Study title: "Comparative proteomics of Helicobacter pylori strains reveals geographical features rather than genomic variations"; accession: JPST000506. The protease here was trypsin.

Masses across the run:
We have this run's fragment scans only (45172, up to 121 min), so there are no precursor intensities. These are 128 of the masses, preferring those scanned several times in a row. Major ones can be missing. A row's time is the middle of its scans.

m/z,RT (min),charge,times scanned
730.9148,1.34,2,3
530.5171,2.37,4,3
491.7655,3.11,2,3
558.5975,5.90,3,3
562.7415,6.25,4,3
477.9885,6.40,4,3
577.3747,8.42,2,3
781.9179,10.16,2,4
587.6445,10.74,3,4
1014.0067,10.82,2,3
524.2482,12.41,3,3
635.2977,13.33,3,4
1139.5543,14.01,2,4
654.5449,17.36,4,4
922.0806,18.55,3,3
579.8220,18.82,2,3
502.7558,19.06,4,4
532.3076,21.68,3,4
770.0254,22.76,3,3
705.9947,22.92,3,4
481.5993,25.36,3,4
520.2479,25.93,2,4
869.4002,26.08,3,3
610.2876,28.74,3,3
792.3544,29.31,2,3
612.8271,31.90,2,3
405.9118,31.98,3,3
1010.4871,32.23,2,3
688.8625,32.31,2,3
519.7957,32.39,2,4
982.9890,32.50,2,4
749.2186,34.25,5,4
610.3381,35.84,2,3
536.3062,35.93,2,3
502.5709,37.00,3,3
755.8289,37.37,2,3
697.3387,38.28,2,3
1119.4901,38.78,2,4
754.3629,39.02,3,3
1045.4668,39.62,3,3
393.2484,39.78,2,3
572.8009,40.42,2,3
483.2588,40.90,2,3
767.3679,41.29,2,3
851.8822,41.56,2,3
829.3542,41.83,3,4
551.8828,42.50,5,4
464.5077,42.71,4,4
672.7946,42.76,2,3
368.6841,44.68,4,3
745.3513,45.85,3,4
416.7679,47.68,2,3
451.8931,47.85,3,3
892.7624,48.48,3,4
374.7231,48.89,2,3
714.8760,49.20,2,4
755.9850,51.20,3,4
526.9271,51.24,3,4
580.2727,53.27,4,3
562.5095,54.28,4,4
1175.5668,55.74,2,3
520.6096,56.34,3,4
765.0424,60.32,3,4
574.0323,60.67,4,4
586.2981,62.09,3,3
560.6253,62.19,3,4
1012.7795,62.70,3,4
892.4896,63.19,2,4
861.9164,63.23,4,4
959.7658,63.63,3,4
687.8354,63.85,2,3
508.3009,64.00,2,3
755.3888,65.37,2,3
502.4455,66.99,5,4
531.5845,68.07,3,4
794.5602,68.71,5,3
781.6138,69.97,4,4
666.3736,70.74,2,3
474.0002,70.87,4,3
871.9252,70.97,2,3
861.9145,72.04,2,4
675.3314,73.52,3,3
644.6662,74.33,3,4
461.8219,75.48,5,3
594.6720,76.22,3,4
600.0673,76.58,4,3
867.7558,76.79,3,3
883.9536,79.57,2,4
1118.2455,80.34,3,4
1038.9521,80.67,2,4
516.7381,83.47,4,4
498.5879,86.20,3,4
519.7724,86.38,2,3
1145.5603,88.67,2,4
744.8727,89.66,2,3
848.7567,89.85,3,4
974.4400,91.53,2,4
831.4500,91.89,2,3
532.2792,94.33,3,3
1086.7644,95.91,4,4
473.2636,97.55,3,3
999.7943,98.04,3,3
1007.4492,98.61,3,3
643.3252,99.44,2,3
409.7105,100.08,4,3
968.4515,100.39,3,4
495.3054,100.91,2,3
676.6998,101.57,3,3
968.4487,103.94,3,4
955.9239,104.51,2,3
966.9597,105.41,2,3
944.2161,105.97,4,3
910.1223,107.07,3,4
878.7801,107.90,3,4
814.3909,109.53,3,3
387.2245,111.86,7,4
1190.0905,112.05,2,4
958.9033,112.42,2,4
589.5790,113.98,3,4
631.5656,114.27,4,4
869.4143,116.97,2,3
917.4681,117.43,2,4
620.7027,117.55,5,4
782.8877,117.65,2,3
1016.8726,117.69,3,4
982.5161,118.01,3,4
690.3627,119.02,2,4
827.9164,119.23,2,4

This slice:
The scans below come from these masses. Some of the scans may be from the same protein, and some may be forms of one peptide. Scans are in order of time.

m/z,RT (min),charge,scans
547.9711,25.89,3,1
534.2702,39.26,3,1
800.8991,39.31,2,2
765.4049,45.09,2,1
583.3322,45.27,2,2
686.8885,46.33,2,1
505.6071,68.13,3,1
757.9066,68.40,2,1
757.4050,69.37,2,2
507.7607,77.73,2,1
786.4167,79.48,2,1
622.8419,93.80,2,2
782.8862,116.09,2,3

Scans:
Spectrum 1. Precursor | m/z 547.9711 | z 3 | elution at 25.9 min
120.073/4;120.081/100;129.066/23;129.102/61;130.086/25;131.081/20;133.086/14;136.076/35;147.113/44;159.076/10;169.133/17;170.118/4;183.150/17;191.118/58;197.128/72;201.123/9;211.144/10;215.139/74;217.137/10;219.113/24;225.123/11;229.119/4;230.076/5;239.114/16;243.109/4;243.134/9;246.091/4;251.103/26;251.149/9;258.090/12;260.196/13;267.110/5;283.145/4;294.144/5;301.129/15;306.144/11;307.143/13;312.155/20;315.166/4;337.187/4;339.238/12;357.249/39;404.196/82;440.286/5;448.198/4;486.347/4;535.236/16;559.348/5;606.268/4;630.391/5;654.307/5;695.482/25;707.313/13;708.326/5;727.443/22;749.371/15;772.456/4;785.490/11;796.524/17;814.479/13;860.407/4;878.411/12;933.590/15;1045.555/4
Top hit: MNQVELLSPAGNLKK, 90%
Protein: tRNA hydroxylation protein P (trhP, P56113)
Fragment assignments:
mz,ion
129.102,y1-H2O
130.086,y1-NH3
147.113,y1
246.091,b2
559.348,y5
630.391,y6
727.443,y7
814.479,y8

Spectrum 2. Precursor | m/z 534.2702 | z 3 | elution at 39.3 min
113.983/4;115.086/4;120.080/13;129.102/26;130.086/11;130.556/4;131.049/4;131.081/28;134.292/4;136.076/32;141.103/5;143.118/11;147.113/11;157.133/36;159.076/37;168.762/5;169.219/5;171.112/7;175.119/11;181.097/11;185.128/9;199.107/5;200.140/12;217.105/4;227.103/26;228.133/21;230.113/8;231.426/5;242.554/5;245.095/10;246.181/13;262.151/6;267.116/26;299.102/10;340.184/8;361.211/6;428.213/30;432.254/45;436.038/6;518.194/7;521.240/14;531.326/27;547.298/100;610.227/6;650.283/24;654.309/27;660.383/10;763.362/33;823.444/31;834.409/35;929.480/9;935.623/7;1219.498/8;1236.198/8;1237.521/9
Top hit: VQAEPEIALEC[+57.0215]DVK, 99%
Protein: Valyl-tRNA synthetase (A0A6F8EW63)
Fragment assignments:
mz,ion
129.102,y1-H2O
130.086,y1-NH3
147.113,y1
200.140,a2
228.133,b2
246.181,y2
340.184,internal PEI
361.211,y3
428.213,b4
518.194,internal LEC[+57.0215]D
521.240,y4
650.283,y5
654.309,b6
763.362,y6
834.409,y7
929.480,y8-H2O

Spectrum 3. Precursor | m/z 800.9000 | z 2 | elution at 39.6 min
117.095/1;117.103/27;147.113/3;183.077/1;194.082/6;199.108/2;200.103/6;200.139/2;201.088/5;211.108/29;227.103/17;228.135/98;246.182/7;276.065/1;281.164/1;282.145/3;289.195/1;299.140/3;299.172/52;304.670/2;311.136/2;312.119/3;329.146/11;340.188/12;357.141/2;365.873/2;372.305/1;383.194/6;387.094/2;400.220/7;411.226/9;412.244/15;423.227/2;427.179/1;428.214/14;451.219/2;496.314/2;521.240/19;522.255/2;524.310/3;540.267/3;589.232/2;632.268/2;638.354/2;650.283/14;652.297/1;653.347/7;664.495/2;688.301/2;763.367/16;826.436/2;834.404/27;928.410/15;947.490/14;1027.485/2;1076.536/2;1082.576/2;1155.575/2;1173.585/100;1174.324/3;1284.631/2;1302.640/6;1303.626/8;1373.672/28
Same neutral mass as scan 2, at another charge and at about the same time. The peaks in common include that scan's b2, b4, y1, y2, y4, y5, y6 and y7.
Top hit: VQAEPEIALEC[+57.0215]DVK, 99%
Protein: Valyl-tRNA synthetase (A0A6F8EW63)
Fragment assignments:
mz,ion
147.113,y1
183.077,internal AE-H2O
199.108,internal EP-CO
200.103,internal QA
200.139,a2
201.088,internal AE
211.108,b2-NH3
227.103,internal EP
228.135,b2
246.182,y2
276.065,internal C[+57.0215]D
281.164,b3-H2O
282.145,b3-NH3
299.172,b3
311.136,internal QAE-H2O
329.146,internal QAE
340.188,internal PEI
400.220,a4
411.226,internal PEIA
428.214,b4
521.240,y4
524.310,internal PEIAL
632.268,y5-H2O
650.283,y5
763.367,y6
834.404,y7
947.490,y8
1076.536,y9
1155.575,y10-H2O
1173.585,y10
1373.672,y12

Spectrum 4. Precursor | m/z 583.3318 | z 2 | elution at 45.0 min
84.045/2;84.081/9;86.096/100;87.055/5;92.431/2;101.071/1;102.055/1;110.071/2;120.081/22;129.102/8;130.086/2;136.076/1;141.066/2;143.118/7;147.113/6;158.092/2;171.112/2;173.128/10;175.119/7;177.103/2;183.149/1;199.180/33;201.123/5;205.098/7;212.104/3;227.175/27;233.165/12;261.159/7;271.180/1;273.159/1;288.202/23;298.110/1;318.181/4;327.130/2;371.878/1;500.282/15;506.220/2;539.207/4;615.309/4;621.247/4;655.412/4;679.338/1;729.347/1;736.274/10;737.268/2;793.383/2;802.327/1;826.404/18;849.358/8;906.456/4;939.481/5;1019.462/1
Top hit: IILPNDPDLR, 99%
Protein: Valyl-tRNA synthetase (A0A6F8EW63)
Fragment assignments:
mz,ion
86.096,immonium L/I
87.055,immonium N
158.092,y1-NH3
175.119,y1
199.180,a2
212.104,internal PN
227.175,b2
271.180,y2-NH3
288.202,y2
327.130,internal PND
500.282,y4
539.207,internal PNDPD
615.309,y5
729.347,y6
826.404,y7
939.481,y8

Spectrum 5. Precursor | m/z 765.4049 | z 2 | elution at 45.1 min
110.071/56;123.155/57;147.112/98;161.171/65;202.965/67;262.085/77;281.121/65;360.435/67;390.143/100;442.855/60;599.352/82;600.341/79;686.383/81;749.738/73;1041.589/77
Top hit: M[+15.9949]NQVELLSPAGNLK, 90%
Protein: tRNA hydroxylation protein P (trhP, P56113)
Fragment assignments:
mz,ion
147.112,y1
262.085,b2
390.143,b3
599.352,y6
686.383,y7
1041.589,y10

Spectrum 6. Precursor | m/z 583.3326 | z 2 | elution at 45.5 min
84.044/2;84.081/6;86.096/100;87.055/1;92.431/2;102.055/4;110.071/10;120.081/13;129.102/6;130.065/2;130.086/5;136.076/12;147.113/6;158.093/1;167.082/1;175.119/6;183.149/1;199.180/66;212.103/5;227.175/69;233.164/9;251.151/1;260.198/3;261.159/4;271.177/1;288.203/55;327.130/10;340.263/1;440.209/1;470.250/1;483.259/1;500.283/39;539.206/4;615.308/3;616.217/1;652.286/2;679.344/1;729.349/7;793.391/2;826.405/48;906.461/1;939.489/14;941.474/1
The same precursor as scan 4. Recurring here: scan 4's b2, y1, y2, y4, y5, y6, y7 and y8.
Top hit: IILPNDPDLR, 99%
Protein: Valyl-tRNA synthetase (A0A6F8EW63)
Fragment assignments:
mz,ion
86.096,immonium L/I
87.055,immonium N
158.093,y1-NH3
175.119,y1
199.180,a2
212.103,internal PN
227.175,b2
271.177,y2-NH3
288.203,y2
327.130,internal PND
340.263,b3
470.250,y8++
483.259,y4-NH3
500.283,y4
539.206,internal PNDPD
615.308,y5
729.349,y6
826.405,y7
939.489,y8

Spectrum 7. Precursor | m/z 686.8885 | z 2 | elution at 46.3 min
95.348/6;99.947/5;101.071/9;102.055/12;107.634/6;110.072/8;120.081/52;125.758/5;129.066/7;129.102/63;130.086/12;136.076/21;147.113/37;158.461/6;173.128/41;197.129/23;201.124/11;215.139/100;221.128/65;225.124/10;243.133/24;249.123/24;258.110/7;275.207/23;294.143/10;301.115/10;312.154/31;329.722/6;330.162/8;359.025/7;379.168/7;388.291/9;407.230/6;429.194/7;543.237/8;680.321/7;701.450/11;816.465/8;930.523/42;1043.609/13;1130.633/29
Top hit: ELSLNDAIEIKK, 99%
Protein: tRNA hydroxylation protein P (trhP, P56113)
Fragment assignments:
mz,ion
102.055,a1
129.102,y1-H2O
130.086,y1-NH3
147.113,y1
173.128,internal LS-CO
201.124,internal LS
215.139,a2
225.124,b2-H2O
243.133,b2
275.207,y2
301.115,internal NDA
312.154,b3-H2O
330.162,b3
388.291,y3
429.194,internal DAIE
701.450,y6
930.523,y8
1043.609,y9
1130.633,y10

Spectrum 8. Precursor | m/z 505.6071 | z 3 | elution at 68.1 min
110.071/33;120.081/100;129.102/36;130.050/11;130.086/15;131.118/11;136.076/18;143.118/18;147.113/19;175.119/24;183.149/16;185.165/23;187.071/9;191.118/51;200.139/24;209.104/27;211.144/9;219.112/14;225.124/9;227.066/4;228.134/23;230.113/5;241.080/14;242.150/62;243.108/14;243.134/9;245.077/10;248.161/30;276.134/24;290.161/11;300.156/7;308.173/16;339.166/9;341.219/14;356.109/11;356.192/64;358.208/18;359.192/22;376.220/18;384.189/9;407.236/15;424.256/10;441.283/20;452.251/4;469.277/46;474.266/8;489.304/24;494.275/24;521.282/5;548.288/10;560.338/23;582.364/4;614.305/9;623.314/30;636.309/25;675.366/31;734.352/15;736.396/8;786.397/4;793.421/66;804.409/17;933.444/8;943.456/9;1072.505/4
Top hit: IQNLLEEDALQTK, 99%
Protein: Valyl-tRNA synthetase (A0A6F8EW63)
Fragment assignments:
mz,ion
129.102,y1-H2O
130.086,y1-NH3
147.113,y1
225.124,b2-NH3
242.150,b2
248.161,y2
300.156,internal DAL
339.166,b3-NH3
341.219,internal NLL
356.192,b3
358.208,y3-H2O
359.192,y3-NH3
376.220,y3
441.283,a4
452.251,b4-NH3
469.277,b4
489.304,y4
560.338,y5
582.364,b5
675.366,y6
786.397,y7-H2O
804.409,y7
933.444,y8
Likely also present: AFGLEGYVR/2 at m/z 506.27, with y1 175.119, b2 219.112, b3 276.134, y4 494.275, y5 623.314, y6 736.396, y7 793.421

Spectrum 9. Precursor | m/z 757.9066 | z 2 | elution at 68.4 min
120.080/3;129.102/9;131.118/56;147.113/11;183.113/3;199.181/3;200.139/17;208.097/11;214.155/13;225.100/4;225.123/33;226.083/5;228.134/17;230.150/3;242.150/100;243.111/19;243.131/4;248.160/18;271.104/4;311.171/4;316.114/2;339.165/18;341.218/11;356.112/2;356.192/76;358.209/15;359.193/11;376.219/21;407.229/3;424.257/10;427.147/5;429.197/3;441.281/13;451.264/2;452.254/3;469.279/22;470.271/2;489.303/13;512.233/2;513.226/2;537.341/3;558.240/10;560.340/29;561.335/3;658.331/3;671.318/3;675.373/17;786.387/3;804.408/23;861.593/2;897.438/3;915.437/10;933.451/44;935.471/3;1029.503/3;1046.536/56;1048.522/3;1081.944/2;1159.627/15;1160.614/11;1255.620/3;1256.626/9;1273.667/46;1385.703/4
The same neutral mass as scan 8, in a different charge state and at about the same time. Shared peaks include scan 8's y1, y2, y3, y4, y5, y6, y7 and y8.
Top hit: IQNLLEEDALQTK, 99%
Protein: Valyl-tRNA synthetase (A0A6F8EW63)
Fragment assignments:
mz,ion
129.102,y1-H2O
147.113,y1
200.139,internal NL-CO
214.155,a2
225.123,b2-NH3
228.134,internal NL
230.150,y2-H2O
242.150,b2
243.111,internal QN
248.160,y2
316.114,internal EDA
339.165,b3-NH3
341.218,internal NLL
356.192,b3
358.209,y3-H2O
359.193,y3-NH3
376.219,y3
429.197,internal EDAL
441.281,a4
451.264,b4-H2O
452.254,b4-NH3
469.279,b4
489.303,y4
560.340,y5
675.373,y6
804.408,y7
915.437,y8-H2O
933.451,y8
1029.503,y9-NH3
1046.536,y9
1159.627,y10
1256.626,y11-NH3
1273.667,y11

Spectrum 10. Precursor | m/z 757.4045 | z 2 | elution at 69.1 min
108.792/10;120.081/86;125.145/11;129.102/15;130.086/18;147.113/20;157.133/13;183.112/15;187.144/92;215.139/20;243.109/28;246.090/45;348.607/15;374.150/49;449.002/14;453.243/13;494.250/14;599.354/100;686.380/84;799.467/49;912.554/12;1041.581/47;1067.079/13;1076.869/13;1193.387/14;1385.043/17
Compared with scan 5, the neutral mass is about 16.00 Da lighter. Recurring here: that scan's y1, y6, y7 and y10. Moved by the same mass: scan 5's b2 to 246.090, b3 to 374.150.
Top hit: MNQVELLSPAGNLK, 99%
Protein: tRNA hydroxylation protein P (trhP, P56113)
Fragment assignments:
mz,ion
129.102,y1-H2O
130.086,y1-NH3
147.113,y1
243.109,internal NQ
246.090,b2
374.150,b3
453.243,internal PAGNL
599.354,y6
686.380,y7
799.467,y8
912.554,y9
1041.581,y10

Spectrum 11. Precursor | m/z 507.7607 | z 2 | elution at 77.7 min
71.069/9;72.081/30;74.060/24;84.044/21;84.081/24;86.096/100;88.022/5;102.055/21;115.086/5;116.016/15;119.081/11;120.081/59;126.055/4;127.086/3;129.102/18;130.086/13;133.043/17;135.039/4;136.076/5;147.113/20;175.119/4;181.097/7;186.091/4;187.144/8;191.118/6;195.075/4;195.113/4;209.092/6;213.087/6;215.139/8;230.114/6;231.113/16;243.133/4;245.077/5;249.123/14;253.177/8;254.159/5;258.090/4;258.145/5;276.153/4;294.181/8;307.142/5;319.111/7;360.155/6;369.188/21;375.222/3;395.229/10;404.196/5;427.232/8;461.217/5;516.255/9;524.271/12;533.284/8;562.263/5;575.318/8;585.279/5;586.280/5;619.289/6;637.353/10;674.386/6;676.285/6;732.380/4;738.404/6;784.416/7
Top hit: EFTLETFK, 98%
Protein: tRNA hydroxylation protein P (trhP, P56113)
Fragment assignments:
mz,ion
74.060,immonium T
84.044,immonium E-H2O
84.081,immonium K-NH3
86.096,immonium L/I
102.055,a1
120.081,immonium F
129.102,y1-H2O
130.086,y1-NH3
147.113,y1
249.123,a2
294.181,y2
360.155,b3-H2O
395.229,y3
524.271,y4
637.353,y5
738.404,y6

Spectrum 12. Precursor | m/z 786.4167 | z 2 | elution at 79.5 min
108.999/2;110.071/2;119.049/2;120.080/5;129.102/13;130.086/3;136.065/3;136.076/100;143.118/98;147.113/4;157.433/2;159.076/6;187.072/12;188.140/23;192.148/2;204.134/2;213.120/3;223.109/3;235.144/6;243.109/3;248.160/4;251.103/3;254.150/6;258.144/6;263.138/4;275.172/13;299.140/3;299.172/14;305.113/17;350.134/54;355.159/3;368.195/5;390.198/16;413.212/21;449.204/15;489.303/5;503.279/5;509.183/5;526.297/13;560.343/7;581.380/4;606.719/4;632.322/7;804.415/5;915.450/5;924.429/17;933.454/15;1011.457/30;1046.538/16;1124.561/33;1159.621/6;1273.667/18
Against scan 8, the neutral mass is about 57.02 Da heavier. Shared peaks include that scan's y1, y2, y4, y5, y7 and y8. Moved by the same mass: scan 8's b2 to 299.172, b3 to 413.212, b4 to 526.297.
Top hit: [+57.0215]-IQNLLEEDALQTK, 75%
Protein: Valyl-tRNA synthetase (A0A6F8EW63), if the peptide is right
Fragment assignments:
mz,ion
129.102,y1-H2O
130.086,y1-NH3
143.118,a1
147.113,y1
248.160,y2
299.172,b2
413.212,b3
489.303,y4
526.297,b4
560.343,y5
804.415,y7
915.450,y8-H2O
933.454,y8
1046.538,y9
1159.621,y10
1273.667,y11

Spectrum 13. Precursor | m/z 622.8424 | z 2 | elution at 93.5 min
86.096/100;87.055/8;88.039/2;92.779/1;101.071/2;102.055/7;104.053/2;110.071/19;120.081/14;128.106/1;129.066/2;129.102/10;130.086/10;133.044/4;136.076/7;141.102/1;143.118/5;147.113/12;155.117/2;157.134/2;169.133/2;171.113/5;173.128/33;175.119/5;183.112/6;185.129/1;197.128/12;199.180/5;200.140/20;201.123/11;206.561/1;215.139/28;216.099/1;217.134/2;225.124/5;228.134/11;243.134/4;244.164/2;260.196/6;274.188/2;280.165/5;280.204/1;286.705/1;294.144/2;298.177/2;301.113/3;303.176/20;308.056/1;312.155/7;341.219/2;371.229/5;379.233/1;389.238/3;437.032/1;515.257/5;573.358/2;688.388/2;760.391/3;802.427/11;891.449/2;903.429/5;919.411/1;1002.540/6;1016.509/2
Against scan 7, this peptide measures about 128.09 Da lighter. The peaks in common include scan 7's b2 and y1. Moved by the same mass: that scan's y3 to 260.196 (y2 here), y6 to 573.358 (y5 here), y8 to 802.427 (y7 here), y10 to 1002.540 (y9 here).
Top hit: ELSLNDAIEIK, 99%
Protein: tRNA hydroxylation protein P (trhP, P56113)
Fragment assignments:
mz,ion
86.096,immonium L/I
87.055,immonium N
88.039,immonium D
102.055,a1
129.102,y1-H2O
130.086,y1-NH3
147.113,y1
157.134,internal AI-CO
173.128,internal LS-CO
183.112,internal LS-H2O
185.129,internal AI
200.140,internal LN-CO
201.123,internal LS
215.139,a2
225.124,b2-H2O
228.134,internal LN
243.134,b2
260.196,y2
301.113,internal NDA
312.155,b3-H2O
371.229,y3-H2O
389.238,y3
573.358,y5
688.388,y6
802.427,y7
1002.540,y9

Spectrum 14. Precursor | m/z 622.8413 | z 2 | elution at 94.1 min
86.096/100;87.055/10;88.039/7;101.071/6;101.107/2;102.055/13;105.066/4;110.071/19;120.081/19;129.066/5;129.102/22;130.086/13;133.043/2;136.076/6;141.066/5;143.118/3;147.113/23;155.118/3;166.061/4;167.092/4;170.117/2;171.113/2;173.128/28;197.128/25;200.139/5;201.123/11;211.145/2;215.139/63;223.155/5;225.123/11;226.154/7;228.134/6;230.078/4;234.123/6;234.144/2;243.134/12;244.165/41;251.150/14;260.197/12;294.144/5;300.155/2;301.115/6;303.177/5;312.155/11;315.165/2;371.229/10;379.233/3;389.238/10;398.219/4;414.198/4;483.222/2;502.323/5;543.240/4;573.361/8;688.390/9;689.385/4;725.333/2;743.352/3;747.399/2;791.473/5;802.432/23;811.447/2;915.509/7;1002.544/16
Same precursor as scan 13. Recurring here: that scan's b2, y1, y2, y3, y5, y6, y7 and y9.
Top hit: ELSLNDAIEIK, 99%
Protein: tRNA hydroxylation protein P (trhP, P56113)
Fragment assignments:
mz,ion
86.096,immonium L/I
87.055,immonium N
88.039,immonium D
101.107,immonium K
102.055,a1
129.102,y1-H2O
130.086,y1-NH3
147.113,y1
173.128,internal LS-CO
200.139,internal LN-CO
201.123,internal LS
215.139,a2
225.123,b2-H2O
228.134,internal LN
230.078,internal ND
243.134,b2
260.197,y2
300.155,internal DAI
301.115,internal NDA
312.155,b3-H2O
315.165,internal SLN
371.229,y3-H2O
389.238,y3
414.198,internal LNDA
502.323,y4
573.361,y5
688.390,y6
743.352,b7
802.432,y7
915.509,y8
1002.544,y9

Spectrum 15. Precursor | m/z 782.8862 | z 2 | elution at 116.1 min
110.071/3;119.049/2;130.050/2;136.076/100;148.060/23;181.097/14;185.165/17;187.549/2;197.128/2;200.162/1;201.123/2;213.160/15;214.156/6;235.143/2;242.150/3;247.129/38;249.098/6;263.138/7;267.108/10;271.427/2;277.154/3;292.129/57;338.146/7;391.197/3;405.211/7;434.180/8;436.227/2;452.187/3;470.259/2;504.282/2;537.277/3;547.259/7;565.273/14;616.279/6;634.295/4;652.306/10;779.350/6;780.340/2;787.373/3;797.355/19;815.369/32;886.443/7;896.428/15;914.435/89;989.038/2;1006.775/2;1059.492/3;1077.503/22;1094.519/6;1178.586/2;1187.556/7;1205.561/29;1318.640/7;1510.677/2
Top hit: EHANLSYVYQIVE, 99%
Protein: Valyl-tRNA synthetase (A0A6F8EW63)
Fragment assignments:
mz,ion
110.071,immonium H
130.050,y1-H2O
136.076,immonium Y
148.060,y1
185.165,internal IV-CO
201.123,internal LS
213.160,internal IV
214.156,internal QI-CO
235.143,internal YV-CO
242.150,internal QI
247.129,y2
249.098,b2-H2O
263.138,internal YV
267.108,b2
292.129,internal YQ
338.146,b3
391.197,internal VYQ
405.211,internal YQI
434.180,b4-H2O
436.227,internal HANL
452.187,b4
470.259,y4-H2O
504.282,internal VYQI
537.277,a5
547.259,b5-H2O
565.273,b5
634.295,b6-H2O
652.306,b6
787.373,a7
797.355,b7-H2O
815.369,b7
886.443,a8
896.428,b8-H2O
914.435,b8
1059.492,b9-H2O
1077.503,b9
1187.556,b10-H2O
1205.561,b10
1318.640,b11

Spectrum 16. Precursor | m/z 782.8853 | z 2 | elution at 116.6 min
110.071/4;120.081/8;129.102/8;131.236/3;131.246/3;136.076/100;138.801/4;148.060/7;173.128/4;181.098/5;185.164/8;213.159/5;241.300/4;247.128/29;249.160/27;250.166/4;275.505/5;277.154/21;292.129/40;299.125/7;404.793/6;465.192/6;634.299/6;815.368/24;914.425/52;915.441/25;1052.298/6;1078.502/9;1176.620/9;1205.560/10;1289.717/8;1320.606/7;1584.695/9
The same precursor as scan 15. The peaks in common include that scan's b7, b10, y1 and y2.
Top hit: EHANLSYVYQIVE, 90%
Protein: Valyl-tRNA synthetase (A0A6F8EW63)
Fragment assignments:
mz,ion
110.071,immonium H
136.076,immonium Y
148.060,y1
185.164,internal IV-CO
213.159,internal IV
247.128,y2
292.129,internal YQ
634.299,b6-H2O
815.368,b7
1205.560,b10

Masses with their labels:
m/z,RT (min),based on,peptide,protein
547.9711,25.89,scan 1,MNQVELLSPAGNLKK,trhP
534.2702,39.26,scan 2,VQAEPEIALEC[+57.0215]DVK,Valyl-tRNA synthetase (A0A6F8EW63)
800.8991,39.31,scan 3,VQAEPEIALEC[+57.0215]DVK,Valyl-tRNA synthetase (A0A6F8EW63)
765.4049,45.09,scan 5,M[+15.9949]NQVELLSPAGNLK,trhP
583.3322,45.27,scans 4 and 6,IILPNDPDLR,Valyl-tRNA synthetase (A0A6F8EW63)
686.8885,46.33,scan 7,ELSLNDAIEIKK,trhP
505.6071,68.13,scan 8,IQNLLEEDALQTK,Valyl-tRNA synthetase (A0A6F8EW63)
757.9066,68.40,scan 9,IQNLLEEDALQTK,Valyl-tRNA synthetase (A0A6F8EW63)
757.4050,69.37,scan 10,MNQVELLSPAGNLK,trhP
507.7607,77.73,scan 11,EFTLETFK,trhP
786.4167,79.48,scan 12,[+57.0215]-IQNLLEEDALQTK (uncertain),"Valyl-tRNA synthetase (A0A6F8EW63), if the peptide is right"
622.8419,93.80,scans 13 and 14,ELSLNDAIEIK,trhP
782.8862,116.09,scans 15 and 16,EHANLSYVYQIVE,Valyl-tRNA synthetase (A0A6F8EW63)

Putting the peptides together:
- Scans 1, 5, 7, 10, 11, 13 and 14: 5 peptides of tRNA hydroxylation protein P (trhP, P56113). These scans cover residues 1-15, 43-50 and 144-155 of its 422 residues.
- Scans 2, 3, 4, 6, 8, 9, 15 and 16: 4 peptides of Valyl-tRNA synthetase (A0A6F8EW63). These scans cover residues 62-85 and 250-275 of its 275 residues. Scan 12 may belong here too.